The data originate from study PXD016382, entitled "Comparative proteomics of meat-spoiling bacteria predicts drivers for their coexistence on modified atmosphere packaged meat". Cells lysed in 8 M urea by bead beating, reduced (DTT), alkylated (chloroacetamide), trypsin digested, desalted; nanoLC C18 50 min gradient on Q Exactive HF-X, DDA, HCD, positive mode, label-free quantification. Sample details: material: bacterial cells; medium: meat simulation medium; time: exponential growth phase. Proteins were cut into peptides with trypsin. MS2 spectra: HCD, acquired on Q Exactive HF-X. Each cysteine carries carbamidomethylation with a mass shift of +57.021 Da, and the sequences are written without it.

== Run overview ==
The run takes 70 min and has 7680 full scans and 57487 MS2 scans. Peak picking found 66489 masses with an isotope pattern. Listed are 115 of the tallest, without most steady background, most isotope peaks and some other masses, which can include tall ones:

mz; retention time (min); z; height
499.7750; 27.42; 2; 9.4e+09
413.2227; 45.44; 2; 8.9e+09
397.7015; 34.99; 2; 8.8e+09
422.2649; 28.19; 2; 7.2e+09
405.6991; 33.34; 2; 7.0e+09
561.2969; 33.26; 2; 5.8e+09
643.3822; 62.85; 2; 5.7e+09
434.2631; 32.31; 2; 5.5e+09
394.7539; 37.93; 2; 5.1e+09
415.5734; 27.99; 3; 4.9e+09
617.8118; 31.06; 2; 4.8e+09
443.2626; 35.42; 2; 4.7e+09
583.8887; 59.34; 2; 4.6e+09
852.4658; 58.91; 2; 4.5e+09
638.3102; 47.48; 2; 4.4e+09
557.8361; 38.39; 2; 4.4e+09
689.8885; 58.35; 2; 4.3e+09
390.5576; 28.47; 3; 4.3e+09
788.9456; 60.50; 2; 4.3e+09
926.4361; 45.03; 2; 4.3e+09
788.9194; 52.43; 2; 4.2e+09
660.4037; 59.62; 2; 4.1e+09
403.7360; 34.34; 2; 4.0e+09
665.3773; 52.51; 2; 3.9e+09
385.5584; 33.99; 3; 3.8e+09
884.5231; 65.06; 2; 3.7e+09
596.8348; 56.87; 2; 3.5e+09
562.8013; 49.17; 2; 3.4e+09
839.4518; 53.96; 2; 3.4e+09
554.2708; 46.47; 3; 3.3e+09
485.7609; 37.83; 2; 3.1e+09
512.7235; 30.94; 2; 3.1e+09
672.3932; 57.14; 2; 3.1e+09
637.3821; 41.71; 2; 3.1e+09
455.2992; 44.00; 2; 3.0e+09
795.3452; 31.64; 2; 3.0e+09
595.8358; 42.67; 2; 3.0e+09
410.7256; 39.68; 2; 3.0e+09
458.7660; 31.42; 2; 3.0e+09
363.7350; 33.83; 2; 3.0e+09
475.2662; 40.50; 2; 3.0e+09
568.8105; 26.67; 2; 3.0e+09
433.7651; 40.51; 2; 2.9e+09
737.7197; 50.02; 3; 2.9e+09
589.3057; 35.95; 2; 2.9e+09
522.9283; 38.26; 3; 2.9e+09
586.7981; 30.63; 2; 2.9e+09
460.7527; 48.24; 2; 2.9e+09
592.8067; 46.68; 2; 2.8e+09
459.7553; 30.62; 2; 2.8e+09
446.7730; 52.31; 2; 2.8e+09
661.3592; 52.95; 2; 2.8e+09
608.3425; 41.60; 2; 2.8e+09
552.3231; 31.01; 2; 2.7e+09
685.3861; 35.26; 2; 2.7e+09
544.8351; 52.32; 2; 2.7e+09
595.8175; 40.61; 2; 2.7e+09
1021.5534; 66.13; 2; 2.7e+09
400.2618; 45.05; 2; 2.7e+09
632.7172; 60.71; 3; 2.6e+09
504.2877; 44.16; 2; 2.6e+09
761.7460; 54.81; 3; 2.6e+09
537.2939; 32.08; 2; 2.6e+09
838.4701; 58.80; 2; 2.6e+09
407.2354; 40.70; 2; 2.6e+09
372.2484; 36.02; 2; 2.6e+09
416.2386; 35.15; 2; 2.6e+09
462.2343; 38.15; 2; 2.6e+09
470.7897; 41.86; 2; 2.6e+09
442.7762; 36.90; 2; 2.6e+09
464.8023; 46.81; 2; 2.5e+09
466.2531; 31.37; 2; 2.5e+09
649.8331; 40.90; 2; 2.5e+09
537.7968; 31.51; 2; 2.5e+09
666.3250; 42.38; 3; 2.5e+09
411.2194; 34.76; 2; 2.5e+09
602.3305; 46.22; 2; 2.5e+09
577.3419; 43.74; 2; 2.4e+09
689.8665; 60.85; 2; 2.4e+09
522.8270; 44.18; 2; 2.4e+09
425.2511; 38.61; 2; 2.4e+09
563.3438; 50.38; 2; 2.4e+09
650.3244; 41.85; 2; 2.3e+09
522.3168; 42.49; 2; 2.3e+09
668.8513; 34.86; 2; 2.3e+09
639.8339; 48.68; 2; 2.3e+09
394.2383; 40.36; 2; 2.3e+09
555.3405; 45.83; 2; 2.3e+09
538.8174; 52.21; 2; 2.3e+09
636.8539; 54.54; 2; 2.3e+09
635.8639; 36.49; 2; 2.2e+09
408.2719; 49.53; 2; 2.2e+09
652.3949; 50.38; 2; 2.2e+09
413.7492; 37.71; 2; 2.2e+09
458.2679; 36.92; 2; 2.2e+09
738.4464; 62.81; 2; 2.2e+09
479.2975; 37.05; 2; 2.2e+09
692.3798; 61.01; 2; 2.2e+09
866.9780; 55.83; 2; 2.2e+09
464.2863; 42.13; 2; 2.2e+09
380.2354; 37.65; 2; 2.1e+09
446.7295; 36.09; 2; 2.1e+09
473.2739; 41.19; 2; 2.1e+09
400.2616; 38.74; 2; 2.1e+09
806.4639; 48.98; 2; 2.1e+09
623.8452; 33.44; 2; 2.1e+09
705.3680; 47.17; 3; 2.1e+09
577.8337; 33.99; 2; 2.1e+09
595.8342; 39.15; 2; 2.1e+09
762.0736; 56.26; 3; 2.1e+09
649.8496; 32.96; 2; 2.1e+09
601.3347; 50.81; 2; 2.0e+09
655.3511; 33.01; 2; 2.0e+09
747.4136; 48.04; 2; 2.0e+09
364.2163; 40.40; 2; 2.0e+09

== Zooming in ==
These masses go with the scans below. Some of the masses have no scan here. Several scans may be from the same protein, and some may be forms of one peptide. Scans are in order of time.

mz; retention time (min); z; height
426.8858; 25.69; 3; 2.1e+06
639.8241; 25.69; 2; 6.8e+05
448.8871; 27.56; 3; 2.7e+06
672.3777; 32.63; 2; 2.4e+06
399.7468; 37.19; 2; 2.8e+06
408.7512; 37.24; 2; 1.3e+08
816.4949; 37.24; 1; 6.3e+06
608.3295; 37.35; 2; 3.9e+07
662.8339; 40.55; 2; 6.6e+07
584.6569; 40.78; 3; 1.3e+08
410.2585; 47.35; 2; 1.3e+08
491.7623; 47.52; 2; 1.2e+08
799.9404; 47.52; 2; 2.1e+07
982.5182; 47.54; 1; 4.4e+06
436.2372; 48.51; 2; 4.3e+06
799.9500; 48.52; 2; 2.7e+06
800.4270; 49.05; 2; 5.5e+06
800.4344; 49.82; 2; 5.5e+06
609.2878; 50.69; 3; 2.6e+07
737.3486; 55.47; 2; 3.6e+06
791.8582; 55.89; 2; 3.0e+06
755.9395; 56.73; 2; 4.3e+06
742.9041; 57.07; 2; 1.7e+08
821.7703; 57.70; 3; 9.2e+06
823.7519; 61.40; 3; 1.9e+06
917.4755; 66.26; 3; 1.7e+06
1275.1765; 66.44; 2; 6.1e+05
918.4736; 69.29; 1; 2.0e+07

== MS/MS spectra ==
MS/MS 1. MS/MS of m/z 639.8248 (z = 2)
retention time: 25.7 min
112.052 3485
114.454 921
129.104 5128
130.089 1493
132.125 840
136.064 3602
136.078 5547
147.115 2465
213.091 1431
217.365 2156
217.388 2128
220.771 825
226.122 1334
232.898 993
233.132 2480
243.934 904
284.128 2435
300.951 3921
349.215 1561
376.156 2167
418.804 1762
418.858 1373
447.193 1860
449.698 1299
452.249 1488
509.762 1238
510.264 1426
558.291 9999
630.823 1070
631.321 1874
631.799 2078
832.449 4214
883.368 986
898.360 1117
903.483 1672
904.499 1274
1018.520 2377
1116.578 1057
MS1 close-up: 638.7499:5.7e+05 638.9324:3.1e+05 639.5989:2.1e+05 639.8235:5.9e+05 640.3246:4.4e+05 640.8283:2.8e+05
Annotated peaks:
- y(10)++, 558.29
- immonium Y, 136.08
- y(1)-H2O, 129.10
- y(7), 832.45
- a(2), 233.13
- y(1), 147.12
- int. PDA, 284.13
- y(9), 1018.52
- b(3), 376.16
- b(4), 447.19
- y(8), 903.48
- y(3), 349.22
- y(1)-NH3, 130.09
- y(8)++, 452.25
- int. PD, 213.09
- y(9)++ iso1, 510.26
- y(9)++, 509.76
- parent-H2O++, 630.82
Sequence: YPDAPKEETTK, 99%
From: PspA/IM30 family protein (CNY62_08610, A0A1D2LEC2)

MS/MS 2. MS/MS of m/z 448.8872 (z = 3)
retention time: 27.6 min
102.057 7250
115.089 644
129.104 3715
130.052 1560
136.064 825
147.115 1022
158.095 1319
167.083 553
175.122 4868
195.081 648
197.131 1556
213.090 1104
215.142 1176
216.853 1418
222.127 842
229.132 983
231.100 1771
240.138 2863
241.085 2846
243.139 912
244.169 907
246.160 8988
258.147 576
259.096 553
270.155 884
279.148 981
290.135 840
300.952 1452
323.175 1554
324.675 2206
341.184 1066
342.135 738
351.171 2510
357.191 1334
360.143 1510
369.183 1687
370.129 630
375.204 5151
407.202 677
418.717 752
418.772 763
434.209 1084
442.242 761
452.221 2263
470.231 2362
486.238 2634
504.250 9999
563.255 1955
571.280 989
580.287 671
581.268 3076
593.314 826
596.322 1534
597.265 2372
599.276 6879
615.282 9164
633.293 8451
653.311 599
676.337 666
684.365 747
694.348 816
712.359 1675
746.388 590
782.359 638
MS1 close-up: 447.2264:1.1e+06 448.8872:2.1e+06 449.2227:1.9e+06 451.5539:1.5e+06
Annotated peaks:
- y(4), 504.25
- y(5)-H2O, 615.28
- y(2), 246.16
- y(5), 633.29
- a(1), 102.06
- b(5), 599.28
- y(3), 375.20
- y(1), 175.12
- b(5)-H2O, 581.27
- b(2)-H2O, 240.14
- int. EE-H2O, 241.09
- y(4)-H2O, 486.24
- b(4), 470.23
- b(4)-H2O, 452.22
- int. EE-CO, 231.10
- b(6), 712.36
- b(3)-H2O, 323.18
- y(3)-H2O, 357.19
- y(1)-NH3, 158.10
- int. EI-CO, 215.14
- int. T[Dehydrated]E, 213.09
- b(3), 341.18
- a(5), 571.28
- y(2)-NH3, 229.13
- int. EI, 243.14
- b(6)-H2O, 694.35
- a(6), 684.37
- int. T[Dehydrated]EE, 342.14
- int. T[Dehydrated]E-H2O, 195.08
- b(2), 258.15
- int. EE, 259.10
Sequence: EKT[Dehydrated]EEIEEEAR, 55%; or E[Dehydrated]KTEEIEEEAR, 25%
These differ only in where the modification sits.
From: Global transcriptional regulator CodY (codY, A0A1D2KW56)

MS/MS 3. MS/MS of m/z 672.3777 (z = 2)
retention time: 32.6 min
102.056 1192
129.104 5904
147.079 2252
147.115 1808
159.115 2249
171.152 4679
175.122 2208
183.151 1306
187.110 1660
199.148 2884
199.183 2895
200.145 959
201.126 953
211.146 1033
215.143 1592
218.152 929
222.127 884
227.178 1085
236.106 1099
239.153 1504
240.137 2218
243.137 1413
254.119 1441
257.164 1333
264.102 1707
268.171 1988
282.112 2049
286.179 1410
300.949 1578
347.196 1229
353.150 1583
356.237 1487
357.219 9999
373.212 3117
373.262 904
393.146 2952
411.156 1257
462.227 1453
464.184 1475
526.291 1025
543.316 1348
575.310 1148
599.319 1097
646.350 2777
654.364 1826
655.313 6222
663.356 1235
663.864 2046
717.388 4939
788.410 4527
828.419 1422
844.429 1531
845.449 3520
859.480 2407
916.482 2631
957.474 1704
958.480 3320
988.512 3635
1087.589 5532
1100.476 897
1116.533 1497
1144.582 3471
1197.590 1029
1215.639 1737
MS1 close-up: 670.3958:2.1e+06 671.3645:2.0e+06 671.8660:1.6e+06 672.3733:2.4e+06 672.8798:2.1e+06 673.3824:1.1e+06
Annotated peaks:
- y(10), 1087.59
- y(7), 788.41
- y(9), 988.51
- y(8), 859.48
- b(2)-NH3, 240.14
- y(1), 175.12
- parent-NH3++, 663.86
- y(11), 1215.64
- b(2)-H2O, 239.15
- b(3), 356.24
- b(2), 257.16
- parent-H2O++, 663.36
- immonium E, 102.06
- y(11)-H2O++, 599.32
- y(3), 373.26
Sequence: KQVEASVNDVVR, 99%
From: PspA/IM30 family protein (CNY62_08610, A0A1D2LEC2)

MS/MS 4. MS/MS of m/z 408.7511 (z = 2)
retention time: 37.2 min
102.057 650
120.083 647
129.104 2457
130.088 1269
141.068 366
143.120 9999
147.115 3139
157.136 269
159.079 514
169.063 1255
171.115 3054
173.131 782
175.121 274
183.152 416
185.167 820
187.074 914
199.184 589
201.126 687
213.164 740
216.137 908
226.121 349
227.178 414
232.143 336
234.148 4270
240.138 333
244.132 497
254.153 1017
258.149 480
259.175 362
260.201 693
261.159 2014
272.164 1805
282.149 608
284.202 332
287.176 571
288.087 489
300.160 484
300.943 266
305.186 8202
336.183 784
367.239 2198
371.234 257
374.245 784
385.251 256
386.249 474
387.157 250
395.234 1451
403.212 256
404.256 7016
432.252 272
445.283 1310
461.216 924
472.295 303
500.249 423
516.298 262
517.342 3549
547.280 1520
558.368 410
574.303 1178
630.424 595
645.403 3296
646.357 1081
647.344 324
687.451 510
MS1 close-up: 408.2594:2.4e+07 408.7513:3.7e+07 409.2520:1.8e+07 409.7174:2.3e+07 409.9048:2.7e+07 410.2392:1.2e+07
Annotated peaks:
- int. GL-CO, 143.12
- y(3), 305.19
- y(4), 404.26
- y(2), 234.15
- y(5), 517.34
- y(1), 147.12
- int. GL, 171.12
- y(1)-H2O, 129.10
- a(3), 272.16
- b(4)-H2O, 395.23
- y(1)-NH3, 130.09
- b(2)-H2O, 169.06
- b(2), 187.07
- y(2)-H2O, 216.14
- int. LV-CO, 185.17
- int. LV, 213.16
- a(1), 102.06
- b(3)-H2O, 282.15
- y(6), 630.42
- int. LL-CO, 199.18
- y(3)-H2O, 287.18
- a(2), 159.08
- y(7), 687.45
- b(3), 300.16
- int. VAS, 258.15
- y(4)-H2O, 386.25
- int. LL, 227.18
- y(5)++, 259.18
- int. VAS-H2O, 240.14
- int. GLL, 284.20
- int. LVAS, 371.23
Sequence: EGLLVASK, 99%
From: Global transcriptional regulator CodY (codY, A0A1D2KW56)

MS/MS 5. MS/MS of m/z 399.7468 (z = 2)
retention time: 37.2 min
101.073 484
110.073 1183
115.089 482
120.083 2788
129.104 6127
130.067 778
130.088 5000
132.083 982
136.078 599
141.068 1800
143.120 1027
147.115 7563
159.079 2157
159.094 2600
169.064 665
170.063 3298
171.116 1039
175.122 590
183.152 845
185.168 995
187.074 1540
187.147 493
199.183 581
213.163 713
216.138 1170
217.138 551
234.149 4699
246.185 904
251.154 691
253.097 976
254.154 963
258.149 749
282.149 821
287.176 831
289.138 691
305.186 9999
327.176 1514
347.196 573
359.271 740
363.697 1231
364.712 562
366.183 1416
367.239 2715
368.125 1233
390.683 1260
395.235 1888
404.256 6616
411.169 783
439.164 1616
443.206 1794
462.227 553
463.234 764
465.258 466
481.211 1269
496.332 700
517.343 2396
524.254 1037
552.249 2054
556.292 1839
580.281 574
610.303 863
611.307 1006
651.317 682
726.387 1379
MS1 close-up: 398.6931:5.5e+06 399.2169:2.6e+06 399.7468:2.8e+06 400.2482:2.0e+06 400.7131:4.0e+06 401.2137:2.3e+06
Relative to scan 4, this peptide measures about 18.01 Da lighter. The peaks in common include scan 4's y(1), y(2), y(3), y(4) and y(5). Shifted by that mass: scan 4's b(2) to 169.06, b(3) to 282.15.
Annotated peaks:
- y(3), 305.19
- y(1), 147.12
- y(4), 404.26
- y(1)-H2O, 129.10
- y(1)-NH3, 130.09
- y(2), 234.15
- a(4), 367.24
- y(5), 517.34
- int. AS, 159.08
- b(4), 395.24
- a(2), 141.07
- y(2)-H2O, 216.14
- int. GL, 171.12
- int. GL-CO, 143.12
- int. LV-CO, 185.17
- a(3), 254.15
- y(3)-H2O, 287.18
- b(3), 282.15
- int. VAS, 258.15
- int. LV, 213.16
- b(2), 169.06
Sequence: [Glu->pyro-Glu]-EGLLVASK, 70%
From: Global transcriptional regulator CodY (codY, A0A1D2KW56), if the peptide is right

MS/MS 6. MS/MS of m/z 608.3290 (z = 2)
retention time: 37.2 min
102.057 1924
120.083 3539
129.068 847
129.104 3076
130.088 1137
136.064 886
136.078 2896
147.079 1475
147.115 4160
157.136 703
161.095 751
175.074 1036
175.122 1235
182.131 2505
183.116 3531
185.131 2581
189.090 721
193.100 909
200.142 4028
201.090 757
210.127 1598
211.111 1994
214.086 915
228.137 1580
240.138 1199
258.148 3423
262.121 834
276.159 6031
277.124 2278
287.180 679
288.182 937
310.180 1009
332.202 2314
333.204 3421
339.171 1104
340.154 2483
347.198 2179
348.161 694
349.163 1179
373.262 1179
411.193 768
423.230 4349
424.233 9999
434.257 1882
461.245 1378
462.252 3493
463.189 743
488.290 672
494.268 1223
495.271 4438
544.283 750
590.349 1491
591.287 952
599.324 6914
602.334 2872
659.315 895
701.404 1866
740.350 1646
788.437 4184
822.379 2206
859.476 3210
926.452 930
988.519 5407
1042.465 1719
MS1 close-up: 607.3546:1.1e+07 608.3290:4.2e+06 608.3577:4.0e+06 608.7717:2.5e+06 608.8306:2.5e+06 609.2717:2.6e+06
Compared with scan 3, this peptide measures about 128.10 Da lighter. Shared peaks include scan 3's y(1), y(3), y(8) and y(9). Moved by the same mass: scan 3's b(3) to 228.14 (b(2) here).
Annotated peaks:
- parent-H2O++, 599.32
- y(9), 988.52
- y(7), 788.44
- a(2), 200.14
- int. ASV, 258.15
- y(8), 859.48
- y(5), 602.33
- b(3)-NH3, 340.15
- b(2)-NH3, 211.11
- immonium E, 102.06
- y(6), 701.40
- b(2)-H2O, 210.13
- b(2), 228.14
- y(1), 175.12
- int. ASV-H2O, 240.14
- y(3), 373.26
- b(3)-H2O, 339.17
- b(4)-NH3, 411.19
- y(4), 488.29
Sequence: QVEASVNDVVR, 99%
From: PspA/IM30 family protein (CNY62_08610, A0A1D2LEC2)

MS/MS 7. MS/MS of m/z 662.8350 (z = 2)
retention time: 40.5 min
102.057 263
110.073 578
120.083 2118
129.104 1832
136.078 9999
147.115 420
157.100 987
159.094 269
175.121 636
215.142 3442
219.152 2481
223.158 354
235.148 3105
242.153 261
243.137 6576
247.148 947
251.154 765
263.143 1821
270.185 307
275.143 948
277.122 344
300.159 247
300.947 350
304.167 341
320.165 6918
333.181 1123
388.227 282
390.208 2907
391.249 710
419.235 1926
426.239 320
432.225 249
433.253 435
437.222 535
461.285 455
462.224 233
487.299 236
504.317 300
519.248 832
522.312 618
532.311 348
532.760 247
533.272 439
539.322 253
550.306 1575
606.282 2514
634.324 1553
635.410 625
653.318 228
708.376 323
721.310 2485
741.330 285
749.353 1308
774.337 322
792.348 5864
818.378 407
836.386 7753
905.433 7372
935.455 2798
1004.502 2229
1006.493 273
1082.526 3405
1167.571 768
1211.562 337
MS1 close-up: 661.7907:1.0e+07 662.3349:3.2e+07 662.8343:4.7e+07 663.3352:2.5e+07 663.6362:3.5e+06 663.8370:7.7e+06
Annotated peaks:
- y(7), 836.39
- b(2), 243.14
- a(2), 215.14
- y(9), 1082.53
- b(3), 390.21
- y(8), 935.46
- immonium F, 120.08
- y(5), 634.32
- y(6), 749.35
- y(1), 175.12
- y(4), 533.27
- y(7)-H2O, 818.38
- y(2), 304.17
- y(10), 1211.56
- immonium E, 102.06
- y(3), 432.23
- y(9)-H2O++, 532.76
Sequence: LEFVSDTTQER, 99%
From: PspA/IM30 family protein (CNY62_08610, A0A1D2LEC2)
Looks chimeric with: GVYVLADSGEGEK (2+, m/z 662.34): y(1) 147.12, b(2) 157.10, b(3) 320.17, y(3) 333.18, b(4) 419.24, y(4) 462.22, y(5) 519.25, y(6) 606.28, y(7) 721.31, y(8) 792.35, y(9) 905.43, y(10) 1004.50, y(11) 1167.57

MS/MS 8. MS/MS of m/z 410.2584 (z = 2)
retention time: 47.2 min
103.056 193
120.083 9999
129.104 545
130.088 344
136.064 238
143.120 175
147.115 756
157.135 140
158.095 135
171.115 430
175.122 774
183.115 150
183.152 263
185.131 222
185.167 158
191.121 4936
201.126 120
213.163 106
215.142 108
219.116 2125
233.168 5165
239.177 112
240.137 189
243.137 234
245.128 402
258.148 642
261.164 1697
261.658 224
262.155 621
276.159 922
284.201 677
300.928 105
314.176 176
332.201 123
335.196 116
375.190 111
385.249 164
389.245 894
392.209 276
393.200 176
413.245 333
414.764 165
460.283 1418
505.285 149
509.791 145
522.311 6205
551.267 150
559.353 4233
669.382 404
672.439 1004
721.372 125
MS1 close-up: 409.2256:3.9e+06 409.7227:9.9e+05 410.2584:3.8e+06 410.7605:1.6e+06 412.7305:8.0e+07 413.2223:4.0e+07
Annotated peaks:
- immonium F, 120.08
- a(2), 233.17
- y(5), 559.35
- b(2), 261.16
- y(4), 460.28
- y(6), 672.44
- y(2), 276.16
- y(3), 389.25
- y(1), 147.12
- int. LVA, 284.20
- y(2)-H2O, 258.15
- y(1)-H2O, 129.10
- int. VA, 171.12
- y(1)-NH3, 130.09
- int. VALE, 413.25
- int. LE, 243.14
- int. AL, 185.13
- int. ALE, 314.18
- int. VA-CO, 143.12
- int. LV-CO, 185.17
- int. AL-CO, 157.14
- int. LE-CO, 215.14
- int. LV, 213.16
Sequence: FLVALEK, 60%; or FLVAIEK, 35%
Leucine and isoleucine cannot be told apart here.
From: Global transcriptional regulator CodY (codY, A0A1D2KW56)

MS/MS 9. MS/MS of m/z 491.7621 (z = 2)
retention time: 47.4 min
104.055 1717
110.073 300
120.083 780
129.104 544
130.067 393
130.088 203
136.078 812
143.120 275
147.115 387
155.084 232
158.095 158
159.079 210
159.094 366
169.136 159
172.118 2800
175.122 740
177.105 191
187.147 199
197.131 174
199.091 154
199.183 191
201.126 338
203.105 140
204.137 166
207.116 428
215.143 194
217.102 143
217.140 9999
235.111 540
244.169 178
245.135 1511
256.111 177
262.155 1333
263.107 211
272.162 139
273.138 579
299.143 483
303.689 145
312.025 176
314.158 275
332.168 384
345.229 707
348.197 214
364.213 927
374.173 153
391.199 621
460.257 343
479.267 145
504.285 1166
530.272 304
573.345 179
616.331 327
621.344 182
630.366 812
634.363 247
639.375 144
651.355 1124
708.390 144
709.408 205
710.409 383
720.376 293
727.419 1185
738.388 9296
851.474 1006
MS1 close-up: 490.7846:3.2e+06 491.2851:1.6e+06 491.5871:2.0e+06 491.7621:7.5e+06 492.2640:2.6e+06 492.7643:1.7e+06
Annotated peaks:
- a(2), 217.14
- y(6), 738.39
- immonium M, 104.06
- b(2), 245.14
- y(2), 262.16
- y(4), 504.29
- y(5), 651.36
- y(7), 851.47
- immonium F, 120.08
- y(1), 175.12
- y(3), 391.20
- int. SF, 235.11
- int. SF-CO, 207.12
- b(3), 332.17
- int. IS, 201.13
- y(6)-H2O, 720.38
- b(3)-H2O, 314.16
- int. ISF, 348.20
- y(1)-NH3, 158.10
- y(3)-NH3, 374.17
- int. SF-H2O, 217.10
Sequence: MISFIESR, 99%
From: Global transcriptional regulator CodY (codY, A0A1D2KW56)

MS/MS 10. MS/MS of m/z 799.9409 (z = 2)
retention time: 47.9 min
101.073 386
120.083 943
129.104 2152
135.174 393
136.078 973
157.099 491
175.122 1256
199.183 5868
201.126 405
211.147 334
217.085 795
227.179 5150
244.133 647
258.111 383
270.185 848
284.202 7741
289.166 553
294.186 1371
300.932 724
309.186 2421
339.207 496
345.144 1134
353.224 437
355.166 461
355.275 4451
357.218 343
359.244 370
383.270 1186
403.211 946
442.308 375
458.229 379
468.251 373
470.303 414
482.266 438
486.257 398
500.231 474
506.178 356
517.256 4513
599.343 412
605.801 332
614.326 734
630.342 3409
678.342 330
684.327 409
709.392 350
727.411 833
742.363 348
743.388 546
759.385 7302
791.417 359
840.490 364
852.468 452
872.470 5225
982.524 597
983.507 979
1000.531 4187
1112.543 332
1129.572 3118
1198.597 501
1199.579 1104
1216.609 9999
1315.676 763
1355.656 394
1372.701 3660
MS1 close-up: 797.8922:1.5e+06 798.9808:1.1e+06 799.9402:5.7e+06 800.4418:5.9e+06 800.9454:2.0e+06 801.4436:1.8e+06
Annotated peaks:
- y(10), 1216.61
- b(3), 284.20
- y(6), 759.39
- a(2), 199.18
- y(7), 872.47
- b(2), 227.18
- y(4), 517.26
- a(4), 355.28
- y(8), 1000.53
- y(12), 1372.70
- y(5), 630.34
- y(9), 1129.57
- int. GV-CO, 129.10
- y(1), 175.12
- b(4), 383.27
- int. SEQ, 345.14
- y(10)-NH3, 1199.58
- y(8)-NH3, 983.51
- y(3), 403.21
- int. LGV, 270.19
- b(7), 727.41
- int. SE, 217.09
- y(11), 1315.68
- int. GVS, 244.13
- y(8)-H2O, 982.52
- y(2), 289.17
- y(10)-H2O, 1198.60
- int. GV, 157.10
- y(4)-NH3, 500.23
- b(5), 470.30
- b(6), 599.34
- immonium Q, 101.07
- int. EQ, 258.11
- int. SEQI, 458.23
- a(5), 442.31
- b(8), 840.49
- b(7)-H2O, 709.39
- y(6)-NH3, 742.36
- int. LGVS, 357.22
- y(9)-NH3, 1112.54
- y(12)-NH3++, 678.34
Sequence: LLGVSEQIEINNNR, 99%
From: Global transcriptional regulator CodY (codY, A0A1D2KW56)

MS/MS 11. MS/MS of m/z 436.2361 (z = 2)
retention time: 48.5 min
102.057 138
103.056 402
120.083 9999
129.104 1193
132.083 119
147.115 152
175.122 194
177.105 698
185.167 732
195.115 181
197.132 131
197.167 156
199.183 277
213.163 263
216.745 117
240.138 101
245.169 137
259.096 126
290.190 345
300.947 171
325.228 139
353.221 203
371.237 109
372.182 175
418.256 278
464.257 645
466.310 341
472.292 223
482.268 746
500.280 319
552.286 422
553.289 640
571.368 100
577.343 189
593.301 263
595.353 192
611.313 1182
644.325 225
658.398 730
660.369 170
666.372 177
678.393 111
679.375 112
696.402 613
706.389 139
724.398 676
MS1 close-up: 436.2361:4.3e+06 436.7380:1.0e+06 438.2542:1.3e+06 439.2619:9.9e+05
Annotated peaks:
- y(1)-H2O, 129.10
- b(5), 611.31
- b(4), 482.27
- b(4)-H2O, 464.26
- b(5)-H2O, 593.30
- b(3), 353.22
- y(1), 147.12
- a(3), 325.23
- immonium E, 102.06
- b(2), 240.14
Sequence: [Gln->pyro-Glu]-QKLEENK, 70%
From: Penicillin-binding transpeptidase domain-containing protein (RAK27_15890, A0AAW9JX02, Carnobacterium maltaromaticum), if the peptide is right

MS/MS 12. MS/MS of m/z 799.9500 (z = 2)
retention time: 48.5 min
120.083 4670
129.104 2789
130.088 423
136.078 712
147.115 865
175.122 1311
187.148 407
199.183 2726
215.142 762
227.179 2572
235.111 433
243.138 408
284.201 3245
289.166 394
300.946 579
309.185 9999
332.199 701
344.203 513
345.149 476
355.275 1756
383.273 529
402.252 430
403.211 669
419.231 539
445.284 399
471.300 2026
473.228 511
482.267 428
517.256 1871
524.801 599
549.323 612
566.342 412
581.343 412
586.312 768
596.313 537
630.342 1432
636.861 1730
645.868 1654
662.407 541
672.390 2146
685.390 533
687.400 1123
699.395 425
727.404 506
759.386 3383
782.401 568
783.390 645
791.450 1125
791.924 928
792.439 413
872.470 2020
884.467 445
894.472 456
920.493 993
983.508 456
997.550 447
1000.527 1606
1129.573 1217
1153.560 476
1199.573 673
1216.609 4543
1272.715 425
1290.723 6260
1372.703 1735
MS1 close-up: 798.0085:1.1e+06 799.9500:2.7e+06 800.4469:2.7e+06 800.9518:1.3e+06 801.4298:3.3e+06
The same precursor as scan 10. Shared peaks include that scan's y(4), y(5), y(6), y(7), y(8), y(9), y(10) and y(12).
Annotated peaks:
- y(10), 1216.61
- y(6), 759.39
- b(3), 284.20
- a(2), 199.18
- b(2), 227.18
- y(7), 872.47
- y(4), 517.26
- a(4), 355.28
- y(12), 1372.70
- y(8), 1000.53
- y(5), 630.34
- y(1), 175.12
- y(9), 1129.57
- y(10)-NH3, 1199.57
- y(3), 403.21
- b(4), 383.27
- b(7), 727.40
- y(8)-NH3, 983.51
- b(6)-H2O, 581.34
- y(2), 289.17
Sequence: LLGVSEQIEINNNR, 90%
From: Global transcriptional regulator CodY (codY, A0A1D2KW56)

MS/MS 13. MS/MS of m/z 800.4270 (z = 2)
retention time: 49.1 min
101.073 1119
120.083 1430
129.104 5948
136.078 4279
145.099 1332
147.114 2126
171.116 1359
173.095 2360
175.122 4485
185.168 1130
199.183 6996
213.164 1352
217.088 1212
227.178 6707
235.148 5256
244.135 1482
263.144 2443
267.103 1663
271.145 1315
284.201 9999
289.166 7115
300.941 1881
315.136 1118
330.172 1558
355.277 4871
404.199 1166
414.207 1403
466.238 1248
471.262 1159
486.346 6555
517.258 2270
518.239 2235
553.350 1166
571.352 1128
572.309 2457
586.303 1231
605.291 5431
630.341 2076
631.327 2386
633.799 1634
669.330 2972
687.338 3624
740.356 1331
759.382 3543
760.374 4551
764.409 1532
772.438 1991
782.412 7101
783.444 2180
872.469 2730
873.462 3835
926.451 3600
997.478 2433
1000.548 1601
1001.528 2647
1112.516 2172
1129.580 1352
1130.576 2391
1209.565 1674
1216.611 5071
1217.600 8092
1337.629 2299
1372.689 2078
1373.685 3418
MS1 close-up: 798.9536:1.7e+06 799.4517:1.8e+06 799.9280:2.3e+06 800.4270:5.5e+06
Against scan 12, this peptide measures about 0.95 Da heavier. Shared peaks include that scan's b(2), b(3), y(1) and y(2). Shifted by that mass: scan 12's y(12) to 1373.69.
Annotated peaks:
- b(3), 284.20
- y(10), 1217.60
- y(2), 289.17
- a(2), 199.18
- b(2), 227.18
- y(6), 760.37
- y(1), 175.12
- y(7), 873.46
- y(12), 1373.69
- y(5), 631.33
- y(4), 518.24
- int. GVS, 244.14
- y(3), 404.20
- immonium Q, 101.07
Sequence: LLGVSEQIEINN[Deamidated]NR, 90%; or LLGVSEQIEINNN[Deamidated]R, 10%
These differ only in where the modification sits.
From: Global transcriptional regulator CodY (codY, A0A1D2KW56)

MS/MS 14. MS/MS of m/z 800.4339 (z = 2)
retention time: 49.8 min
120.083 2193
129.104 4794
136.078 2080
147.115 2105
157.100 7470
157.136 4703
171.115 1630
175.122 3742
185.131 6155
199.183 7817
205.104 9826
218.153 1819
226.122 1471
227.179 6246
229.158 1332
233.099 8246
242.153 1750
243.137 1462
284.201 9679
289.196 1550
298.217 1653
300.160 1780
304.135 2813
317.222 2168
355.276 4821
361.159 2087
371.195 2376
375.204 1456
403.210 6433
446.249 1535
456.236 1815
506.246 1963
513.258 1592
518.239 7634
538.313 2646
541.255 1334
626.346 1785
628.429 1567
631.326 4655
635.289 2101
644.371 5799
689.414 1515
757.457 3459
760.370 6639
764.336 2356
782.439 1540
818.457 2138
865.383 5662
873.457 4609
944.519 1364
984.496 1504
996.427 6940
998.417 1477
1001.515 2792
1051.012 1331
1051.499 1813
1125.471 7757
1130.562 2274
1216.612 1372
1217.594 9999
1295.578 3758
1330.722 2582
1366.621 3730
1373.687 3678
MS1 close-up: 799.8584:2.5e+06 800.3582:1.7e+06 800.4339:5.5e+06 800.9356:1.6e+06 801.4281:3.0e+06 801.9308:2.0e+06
The same precursor as scan 13. A modification may sit on another residue here, which would move the fragments between the two sites. Recurring here: that scan's b(3), y(1), y(4), y(5), y(6), y(7), y(10) and y(12).
Annotated peaks:
- y(10), 1217.59
- b(3), 284.20
- a(2), 199.18
- y(4), 518.24
- y(6), 760.37
- y(3), 403.21
- b(2), 227.18
- y(5), 631.33
- y(7), 873.46
- y(1), 175.12
- y(12), 1373.69
- y(8), 1001.52
- y(9), 1130.56
- y(8)-NH3, 984.50
Sequence: LLGVSEQIEIN[Deamidated]NNR, 90%; or LLGVSEQIEINNN[Deamidated]R, 10%
These differ only in where the modification sits.
From: Global transcriptional regulator CodY (codY, A0A1D2KW56)

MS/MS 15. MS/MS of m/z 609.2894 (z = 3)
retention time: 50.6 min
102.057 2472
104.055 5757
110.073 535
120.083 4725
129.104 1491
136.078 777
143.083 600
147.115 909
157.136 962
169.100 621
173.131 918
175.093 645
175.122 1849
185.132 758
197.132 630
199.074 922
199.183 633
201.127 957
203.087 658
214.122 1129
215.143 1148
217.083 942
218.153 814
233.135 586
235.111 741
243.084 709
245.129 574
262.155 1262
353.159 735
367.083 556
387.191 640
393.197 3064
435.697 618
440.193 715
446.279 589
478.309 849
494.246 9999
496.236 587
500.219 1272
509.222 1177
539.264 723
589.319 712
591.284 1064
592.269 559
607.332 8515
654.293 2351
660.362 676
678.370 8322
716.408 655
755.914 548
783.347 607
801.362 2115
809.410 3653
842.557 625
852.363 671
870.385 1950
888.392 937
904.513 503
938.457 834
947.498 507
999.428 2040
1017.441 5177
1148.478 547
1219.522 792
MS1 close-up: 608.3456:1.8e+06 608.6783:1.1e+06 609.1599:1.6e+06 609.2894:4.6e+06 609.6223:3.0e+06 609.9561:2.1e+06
Annotated peaks:
- y(4), 494.25
- y(5), 607.33
- y(6), 678.37
- immonium M, 104.06
- b(10), 1017.44
- immonium F, 120.08
- y(7), 809.41
- y(3), 393.20
- immonium E, 102.06
- b(7), 654.29
- b(8), 801.36
- b(10)-H2O, 999.43
- b(9)-H2O, 870.39
- y(1), 175.12
- b(10)-H2O++, 500.22
- y(2), 262.16
- b(10)++, 509.22
- int. LT, 215.14
- int. AL-CO, 157.14
- int. SE, 217.08
- b(9), 888.39
- int. SE-H2O, 199.07
- y(8), 938.46
- b(12), 1219.52
- int. AL, 185.13
- int. FS, 235.11
- b(4), 353.16
- b(6), 539.26
- b(5), 440.19
- y(5)-H2O, 589.32
- y(6)-H2O, 660.36
- int. MA, 203.09
- int. MA-CO, 175.09
- int. LT-H2O, 197.13
- b(9)-H2O++, 435.70
- b(8)-H2O, 783.35
- y(2)-NH3, 245.13
- b(11), 1148.48
- immonium H, 110.07
Sequence: SAGHSVDFSEMALTMSR, 99%
From: Global transcriptional regulator CodY (codY, A0A1D2KW56)

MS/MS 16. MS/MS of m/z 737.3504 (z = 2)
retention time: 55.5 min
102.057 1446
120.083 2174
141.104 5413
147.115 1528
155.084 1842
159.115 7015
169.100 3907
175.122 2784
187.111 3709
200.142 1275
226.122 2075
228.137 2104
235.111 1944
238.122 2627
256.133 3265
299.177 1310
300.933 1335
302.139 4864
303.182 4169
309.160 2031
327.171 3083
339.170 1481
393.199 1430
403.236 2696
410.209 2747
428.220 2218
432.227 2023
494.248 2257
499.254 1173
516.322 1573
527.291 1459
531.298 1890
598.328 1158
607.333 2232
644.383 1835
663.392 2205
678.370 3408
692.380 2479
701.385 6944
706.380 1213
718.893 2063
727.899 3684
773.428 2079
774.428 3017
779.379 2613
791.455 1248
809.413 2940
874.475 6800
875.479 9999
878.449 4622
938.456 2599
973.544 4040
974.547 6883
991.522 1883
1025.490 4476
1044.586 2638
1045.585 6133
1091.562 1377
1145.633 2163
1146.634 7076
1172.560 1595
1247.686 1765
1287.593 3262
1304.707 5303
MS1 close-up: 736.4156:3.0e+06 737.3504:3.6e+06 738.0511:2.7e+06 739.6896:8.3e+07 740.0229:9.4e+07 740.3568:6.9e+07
Compared with scan 15, the neutral mass is about 352.16 Da lighter. Recurring here: scan 15's y(1), y(3), y(4), y(5), y(6), y(7) and y(8). Moved by the same mass: scan 15's b(7) to 302.14 (b(3) here).
Annotated peaks:
- a(2), 159.12
- b(3), 302.14
- y(9), 1025.49
- b(2)-H2O, 169.10
- b(2), 187.11
- y(6), 678.37
- y(11), 1287.59
- y(7), 809.41
- y(1), 175.12
- y(8), 938.46
- y(4), 494.25
- y(5), 607.33
- immonium F, 120.08
- y(10), 1172.56
- immonium E, 102.06
- y(3), 393.20
Sequence: SVDFSEMALTMSR, 99%
From: Global transcriptional regulator CodY (codY, A0A1D2KW56)

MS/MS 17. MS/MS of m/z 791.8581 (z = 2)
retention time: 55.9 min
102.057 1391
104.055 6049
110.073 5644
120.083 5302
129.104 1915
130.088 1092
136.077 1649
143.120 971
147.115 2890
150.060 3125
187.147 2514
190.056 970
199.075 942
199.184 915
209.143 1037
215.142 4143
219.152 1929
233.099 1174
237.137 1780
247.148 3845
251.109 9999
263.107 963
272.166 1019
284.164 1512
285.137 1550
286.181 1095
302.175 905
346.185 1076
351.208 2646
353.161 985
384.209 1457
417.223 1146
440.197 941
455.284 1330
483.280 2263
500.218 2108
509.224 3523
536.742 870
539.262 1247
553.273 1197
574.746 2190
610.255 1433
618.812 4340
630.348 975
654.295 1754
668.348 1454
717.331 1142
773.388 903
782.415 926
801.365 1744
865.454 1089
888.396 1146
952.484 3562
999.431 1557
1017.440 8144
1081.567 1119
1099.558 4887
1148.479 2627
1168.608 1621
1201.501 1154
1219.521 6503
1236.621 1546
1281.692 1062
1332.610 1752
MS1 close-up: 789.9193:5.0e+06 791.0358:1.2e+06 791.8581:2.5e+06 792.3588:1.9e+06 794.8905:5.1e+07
Compared with scan 15, the neutral mass is about 243.14 Da lighter. The peaks in common include that scan's b(6), b(7), b(8), b(9), b(10), b(10)++, b(11) and b(12).
Annotated peaks:
- y(2), 251.11
- b(10), 1017.44
- b(12), 1219.52
- immonium M, 104.06
- immonium H, 110.07
- immonium F, 120.08
- int. LT, 215.14
- b(10)++, 509.22
- y(1), 150.06
- b(11), 1148.48
- int. LT-CO, 187.15
- b(11)++, 574.75
- b(10)-H2O++, 500.22
- b(7), 654.30
- b(13), 1332.61
- b(8), 801.37
- b(10)-H2O, 999.43
- immonium E, 102.06
- b(6), 539.26
- y(2)-H2O, 233.10
- b(12)-H2O, 1201.50
- y(4)-H2O, 417.22
- b(9), 888.40
- b(14)++, 717.33
- int. ALT, 286.18
- y(3)-H2O, 346.19
- b(4), 353.16
- int. DF, 263.11
- b(5), 440.20
Sequence: SAGHSVDFSEMALTM, 99%
From: Global transcriptional regulator CodY (codY, A0A1D2KW56)

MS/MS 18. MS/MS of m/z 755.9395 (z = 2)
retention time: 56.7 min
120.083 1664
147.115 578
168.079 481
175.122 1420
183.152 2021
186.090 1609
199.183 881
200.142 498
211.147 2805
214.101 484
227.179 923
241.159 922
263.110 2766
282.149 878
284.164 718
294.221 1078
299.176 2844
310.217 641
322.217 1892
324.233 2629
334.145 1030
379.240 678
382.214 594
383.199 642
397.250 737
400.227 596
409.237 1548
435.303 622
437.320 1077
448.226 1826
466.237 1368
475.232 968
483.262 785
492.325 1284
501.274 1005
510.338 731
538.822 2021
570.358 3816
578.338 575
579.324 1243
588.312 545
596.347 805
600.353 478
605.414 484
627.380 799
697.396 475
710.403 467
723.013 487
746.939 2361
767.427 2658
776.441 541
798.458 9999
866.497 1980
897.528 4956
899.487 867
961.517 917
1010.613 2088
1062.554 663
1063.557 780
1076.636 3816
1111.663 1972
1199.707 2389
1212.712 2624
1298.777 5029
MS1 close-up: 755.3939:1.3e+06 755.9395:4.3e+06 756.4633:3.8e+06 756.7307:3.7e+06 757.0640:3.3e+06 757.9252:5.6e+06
Annotated peaks:
- y(8), 798.46
- y(9), 897.53
- b(3), 299.18
- int. PI, 211.15
- int. PII, 324.23
- y(12), 1212.71
- parent-H2O++, 746.94
- y(10), 1010.61
- int. PI-CO, 183.15
- y(11), 1111.66
- b(2), 186.09
- y(1), 175.12
- b(5), 501.27
- y(5), 475.23
- int. II, 227.18
- int. II-CO, 199.18
- b(3)-NH3, 282.15
- b(6)-H2O, 596.35
- b(5)-H2O, 483.26
- b(4)-NH3, 383.20
- int. IVP, 310.22
- b(4), 400.23
- b(4)-H2O, 382.21
- y(6), 588.31
- b(2)-H2O, 168.08
Sequence: QGLTTIVPIIGGGER, 90%
From: Global transcriptional regulator CodY (codY, A0A1D2KW56)

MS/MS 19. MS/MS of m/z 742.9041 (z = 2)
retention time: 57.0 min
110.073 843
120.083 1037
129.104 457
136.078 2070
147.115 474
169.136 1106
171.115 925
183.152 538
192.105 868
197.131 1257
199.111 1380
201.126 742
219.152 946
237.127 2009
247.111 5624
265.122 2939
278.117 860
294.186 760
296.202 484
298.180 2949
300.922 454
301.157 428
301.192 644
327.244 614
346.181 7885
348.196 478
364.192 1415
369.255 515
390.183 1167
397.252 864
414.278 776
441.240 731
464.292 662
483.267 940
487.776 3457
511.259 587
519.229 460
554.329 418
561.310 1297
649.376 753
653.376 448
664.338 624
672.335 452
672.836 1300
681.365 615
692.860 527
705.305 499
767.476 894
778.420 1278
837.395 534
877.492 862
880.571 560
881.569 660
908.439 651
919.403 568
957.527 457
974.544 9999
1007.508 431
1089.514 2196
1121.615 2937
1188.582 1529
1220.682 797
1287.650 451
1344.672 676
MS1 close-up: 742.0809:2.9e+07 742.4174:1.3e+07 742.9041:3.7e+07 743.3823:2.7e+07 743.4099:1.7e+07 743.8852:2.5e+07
Annotated peaks:
- y(9), 974.54
- b(3)-H2O, 346.18
- b(2)-H2O, 247.11
- y(9)++, 487.78
- b(2), 265.12
- y(10), 1121.62
- immonium Y, 136.08
- a(2), 237.13
- b(3), 364.19
- y(10)++, 561.31
- y(7), 778.42
- int. PV, 197.13
- int. PV-CO, 169.14
- immonium F, 120.08
- a(4), 483.27
- int. GI, 171.12
- y(8), 877.49
- y(11), 1220.68
- y(2), 294.19
- y(6), 649.38
- int. TV, 201.13
- y(4), 464.29
- b(4), 511.26
- int. TVF, 348.20
- y(1), 147.12
- y(1)-H2O, 129.10
- y(9)-NH3, 957.53
Sequence: YTVFPVENAGIFK, 99%
From: Global transcriptional regulator CodY (codY, A0A1D2KW56)

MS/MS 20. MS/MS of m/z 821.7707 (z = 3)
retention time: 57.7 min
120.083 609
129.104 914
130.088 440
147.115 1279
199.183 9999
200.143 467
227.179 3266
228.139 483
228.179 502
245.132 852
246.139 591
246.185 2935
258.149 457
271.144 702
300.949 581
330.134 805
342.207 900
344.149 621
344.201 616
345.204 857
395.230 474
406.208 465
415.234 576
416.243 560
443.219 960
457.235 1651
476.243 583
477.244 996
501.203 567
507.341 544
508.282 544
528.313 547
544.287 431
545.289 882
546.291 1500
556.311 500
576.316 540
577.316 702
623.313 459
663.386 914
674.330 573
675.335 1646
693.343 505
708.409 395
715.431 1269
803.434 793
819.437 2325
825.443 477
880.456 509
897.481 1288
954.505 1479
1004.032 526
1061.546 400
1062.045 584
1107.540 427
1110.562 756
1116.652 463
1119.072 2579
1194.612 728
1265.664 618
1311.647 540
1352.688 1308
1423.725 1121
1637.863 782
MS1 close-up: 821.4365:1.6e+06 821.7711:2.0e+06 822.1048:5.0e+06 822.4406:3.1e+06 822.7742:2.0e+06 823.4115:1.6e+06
Annotated peaks:
- a(2), 199.18
- b(2), 227.18
- y(2), 246.19
- y(21)++, 1119.07
- y(15)++, 819.44
- b(4), 457.24
- y(18)++, 954.51
- y(12), 1352.69
- y(17)++, 897.48
- y(1), 147.12
- y(13), 1423.73
- int. IDDV, 443.22
- y(1)-H2O, 129.10
- b(3), 342.21
- y(9)-H2O++, 545.29
- int. DDV, 330.13
- y(15), 1637.86
- y(21)-NH3++, 1110.56
- y(10), 1194.61
- int. VNG, 271.14
- int. IDD, 344.15
- y(11), 1265.66
- immonium F, 120.08
- y(20)++ iso1, 1062.05
- a(5), 528.31
- y(4), 508.28
- y(19)++, 1004.03
- y(7), 880.46
- b(2) iso1, 228.18
- b(5), 556.31
- int. NI, 228.14
- int. NI-CO, 200.14
- y(5), 623.31
- int. EK, 258.15
- y(1)-NH3, 130.09
- y(20)++, 1061.55
Sequence: LIDDVNGVTLASASNIEKDFDVK, 99%
From: Large ribosomal subunit protein uL18 (rplR, A0A1D2LJI8)

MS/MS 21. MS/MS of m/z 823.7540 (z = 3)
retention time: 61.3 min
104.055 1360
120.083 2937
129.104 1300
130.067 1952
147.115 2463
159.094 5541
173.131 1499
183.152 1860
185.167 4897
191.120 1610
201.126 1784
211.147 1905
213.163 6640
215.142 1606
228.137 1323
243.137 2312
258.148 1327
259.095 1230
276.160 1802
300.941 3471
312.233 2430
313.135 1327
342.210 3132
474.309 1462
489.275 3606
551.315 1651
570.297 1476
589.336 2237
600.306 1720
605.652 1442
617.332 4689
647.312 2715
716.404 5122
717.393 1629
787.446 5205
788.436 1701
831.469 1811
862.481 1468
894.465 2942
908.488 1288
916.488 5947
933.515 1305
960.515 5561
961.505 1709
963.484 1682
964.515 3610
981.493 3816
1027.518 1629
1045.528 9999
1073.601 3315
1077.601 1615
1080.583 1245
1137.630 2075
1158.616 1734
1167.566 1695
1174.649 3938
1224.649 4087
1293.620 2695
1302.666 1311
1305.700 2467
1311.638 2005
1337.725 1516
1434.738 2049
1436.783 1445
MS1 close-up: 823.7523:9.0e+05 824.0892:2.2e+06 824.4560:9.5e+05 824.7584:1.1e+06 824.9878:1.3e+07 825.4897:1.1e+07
Annotated peaks:
- y(9), 1045.53
- int. VL, 213.16
- y(8), 916.49
- immonium W, 159.09
- y(7), 787.45
- y(6), 716.40
- int. VL-CO, 185.17
- y(5), 617.33
- b(9), 981.49
- y(4), 489.28
- int. EVL, 342.21
- b(8), 894.47
- b(12)-H2O++, 647.31
- b(12)-H2O, 1293.62
- y(1), 147.12
- int. IE, 243.14
- b(12), 1311.64
- y(2)-NH3++, 130.07
- y(2), 276.16
- int. LS, 201.13
- y(10), 1158.62
- y(5)-NH3, 600.31
- b(10), 1167.57
- b(9)-H2O, 963.48
- y(9)-H2O, 1027.52
- int. IE-CO, 215.14
- int. LS-CO, 173.13
- immonium M, 104.06
- y(2)-H2O, 258.15
- int. NL, 228.14
- y(12), 1302.67
- y(1)-H2O, 129.10
- int. EE, 259.10
Sequence: MGEVLHNLSWGSIEEAVQNVEK, 99%
From: PspA/IM30 family protein (CNY62_08610, A0A1D2LEC2)

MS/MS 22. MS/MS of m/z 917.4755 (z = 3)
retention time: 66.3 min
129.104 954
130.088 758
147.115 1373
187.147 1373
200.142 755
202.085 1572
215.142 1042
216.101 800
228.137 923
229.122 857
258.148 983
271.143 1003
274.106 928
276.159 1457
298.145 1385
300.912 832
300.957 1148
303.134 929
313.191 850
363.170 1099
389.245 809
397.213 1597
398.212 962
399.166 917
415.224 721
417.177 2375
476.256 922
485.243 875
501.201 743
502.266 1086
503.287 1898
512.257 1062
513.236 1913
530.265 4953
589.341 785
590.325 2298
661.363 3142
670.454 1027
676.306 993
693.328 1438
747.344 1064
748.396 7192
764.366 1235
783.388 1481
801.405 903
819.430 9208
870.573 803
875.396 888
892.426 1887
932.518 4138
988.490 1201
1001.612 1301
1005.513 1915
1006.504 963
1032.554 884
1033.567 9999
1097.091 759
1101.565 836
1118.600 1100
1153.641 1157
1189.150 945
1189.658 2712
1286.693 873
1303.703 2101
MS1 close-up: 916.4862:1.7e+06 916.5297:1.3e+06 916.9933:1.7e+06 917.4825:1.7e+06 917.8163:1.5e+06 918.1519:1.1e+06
Annotated peaks:
- y(10), 1033.57
- y(8), 819.43
- y(7), 748.40
- b(5), 530.27
- y(9), 932.52
- y(6), 661.36
- y(12), 1189.66
- b(4), 417.18
- y(5), 590.33
- y(13), 1303.70
- b(9), 1005.51
- b(5)-NH3, 513.24
- y(4), 503.29
- b(8), 892.43
- b(2), 202.09
- y(2), 276.16
- b(6), 693.33
- y(1), 147.12
- int. TL-CO, 187.15
- b(7), 764.37
- b(9)-NH3, 988.49
- b(10), 1118.60
- int. YAQ, 363.17
- a(5), 502.27
- b(7)-NH3, 747.34
- b(5)-H2O, 512.26
- int. TL, 215.14
- int. VNG, 271.14
- b(6)-NH3, 676.31
- y(2)-H2O, 258.15
- y(1)-H2O, 129.10
- b(3), 303.13
- int. NI, 228.14
- int. IYAQ, 476.26
- b(4)-H2O, 399.17
- b(8)-NH3, 875.40
- int. ID, 229.12
- int. AQL, 313.19
- b(10)-NH3, 1101.57
- y(3), 389.25
- int. NT, 216.10
- y(1)-NH3, 130.09
- int. NI-CO, 200.14
Sequence: SNTNIYAQLIDDVNGVTLASASNIEK, 90%
From: Large ribosomal subunit protein uL18 (rplR, A0A1D2LJI8)

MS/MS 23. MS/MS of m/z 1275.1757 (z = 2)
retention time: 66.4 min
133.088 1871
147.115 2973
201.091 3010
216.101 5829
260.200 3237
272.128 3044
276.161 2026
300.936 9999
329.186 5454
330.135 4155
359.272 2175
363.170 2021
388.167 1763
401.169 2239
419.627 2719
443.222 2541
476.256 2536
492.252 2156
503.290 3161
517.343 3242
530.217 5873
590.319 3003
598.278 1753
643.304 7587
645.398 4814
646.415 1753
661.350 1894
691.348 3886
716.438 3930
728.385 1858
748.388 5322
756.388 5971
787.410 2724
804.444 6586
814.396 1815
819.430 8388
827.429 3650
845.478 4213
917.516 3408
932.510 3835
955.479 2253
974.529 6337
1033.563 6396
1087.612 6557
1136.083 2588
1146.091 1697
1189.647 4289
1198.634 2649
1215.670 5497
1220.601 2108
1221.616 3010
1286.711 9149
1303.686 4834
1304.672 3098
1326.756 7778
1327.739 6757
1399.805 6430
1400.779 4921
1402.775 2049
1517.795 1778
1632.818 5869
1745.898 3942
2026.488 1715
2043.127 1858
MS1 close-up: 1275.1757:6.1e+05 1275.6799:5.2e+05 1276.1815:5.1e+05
Compared with scan 22, this peptide measures about 201.07 Da lighter. Shared peaks include that scan's y(5), y(6), y(7), y(8), y(9), y(10), y(12) and y(13). Moved by the same mass: that scan's b(6) to 492.25 (b(4) here), b(8) to 691.35 (b(6) here), b(9) to 804.44 (b(7) here), b(10) to 917.52 (b(8) here).
Annotated peaks:
- y(8), 819.43
- b(7), 804.44
- y(10), 1033.56
- y(16), 1632.82
- b(2), 216.10
- b(3), 329.19
- y(7), 748.39
- y(13), 1303.69
- y(12), 1189.65
- int. DDV, 330.14
- y(17), 1745.90
- b(6), 691.35
- y(9), 932.51
- b(8), 917.52
- y(4), 503.29
- y(5), 590.32
- y(1), 147.12
- b(7)-NH3, 787.41
- int. IYAQ, 476.26
- b(4), 492.25
- y(14), 1402.78
- y(2), 276.16
- int. YAQ, 363.17
- y(6), 661.35
- y(15), 1517.80
Sequence: TNIYAQLIDDVNGVTLASASNIEK, 99%
From: Large ribosomal subunit protein uL18 (rplR, A0A1D2LJI8)

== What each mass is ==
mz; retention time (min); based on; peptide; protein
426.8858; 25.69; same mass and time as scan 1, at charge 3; YPDAPKEETTK; PspA/IM30 family protein (A0A1D2LEC2)
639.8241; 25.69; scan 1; YPDAPKEETTK; PspA/IM30 family protein (A0A1D2LEC2)
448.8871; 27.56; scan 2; EKT[Dehydrated]EEIEEEAR (site uncertain); codY
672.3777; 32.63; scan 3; KQVEASVNDVVR; PspA/IM30 family protein (A0A1D2LEC2)
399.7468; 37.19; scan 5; [Glu->pyro-Glu]-EGLLVASK (uncertain); codY, if the peptide is right
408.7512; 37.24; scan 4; EGLLVASK; codY
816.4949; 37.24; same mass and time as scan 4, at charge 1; EGLLVASK; codY
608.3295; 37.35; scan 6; QVEASVNDVVR; PspA/IM30 family protein (A0A1D2LEC2)
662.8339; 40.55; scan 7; LEFVSDTTQER; PspA/IM30 family protein (A0A1D2LEC2)
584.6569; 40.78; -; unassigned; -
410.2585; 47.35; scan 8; FLVALEK (I or L uncertain); codY
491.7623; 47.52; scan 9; MISFIESR; codY
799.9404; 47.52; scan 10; LLGVSEQIEINNNR; codY
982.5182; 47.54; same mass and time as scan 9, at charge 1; MISFIESR; codY
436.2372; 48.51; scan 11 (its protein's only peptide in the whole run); [Gln->pyro-Glu]-QKLEENK (uncertain); Penicillin-binding transpeptidase domain-containing protein (A0AAW9JX02), if the peptide is right (rests on one peptide)
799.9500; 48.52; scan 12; LLGVSEQIEINNNR; codY
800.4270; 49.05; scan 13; LLGVSEQIEINN[Deamidated]NR (site uncertain); codY
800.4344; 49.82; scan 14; LLGVSEQIEIN[Deamidated]NNR (site uncertain); codY
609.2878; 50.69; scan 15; SAGHSVDFSEMALTMSR; codY
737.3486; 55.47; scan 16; SVDFSEMALTMSR; codY
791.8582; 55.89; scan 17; SAGHSVDFSEMALTM; codY
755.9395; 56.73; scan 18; QGLTTIVPIIGGGER; codY
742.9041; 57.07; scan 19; YTVFPVENAGIFK; codY
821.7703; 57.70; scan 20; LIDDVNGVTLASASNIEKDFDVK; rplR
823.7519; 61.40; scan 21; MGEVLHNLSWGSIEEAVQNVEK; PspA/IM30 family protein (A0A1D2LEC2)
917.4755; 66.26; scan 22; SNTNIYAQLIDDVNGVTLASASNIEK; rplR
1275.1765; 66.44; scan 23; TNIYAQLIDDVNGVTLASASNIEK; rplR
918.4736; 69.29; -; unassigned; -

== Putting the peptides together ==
- Scans 1, 3, 6, 7 and 21: 5 peptides of PspA/IM30 family protein (CNY62_08610, A0A1D2LEC2). These scans cover residues 17-28, 156-166, 171-192 and 221-231 of its 241 residues.
- Scans 2, 4, 8, 9, 10, 12, 13, 14, 15, 16, 17, 18 and 19: 10 peptides of Global transcriptional regulator CodY (codY, A0A1D2KW56). These scans cover residues 19-35, 50-71, 97-124, 159-169, 200-207 and 251-257 of its 260 residues. Scan 5 may belong here too.
- Scans 20, 22 and 23: 3 peptides of Large ribosomal subunit protein uL18 (rplR, A0A1D2LJI8). These scans cover residues 36-66 of its 119 residues.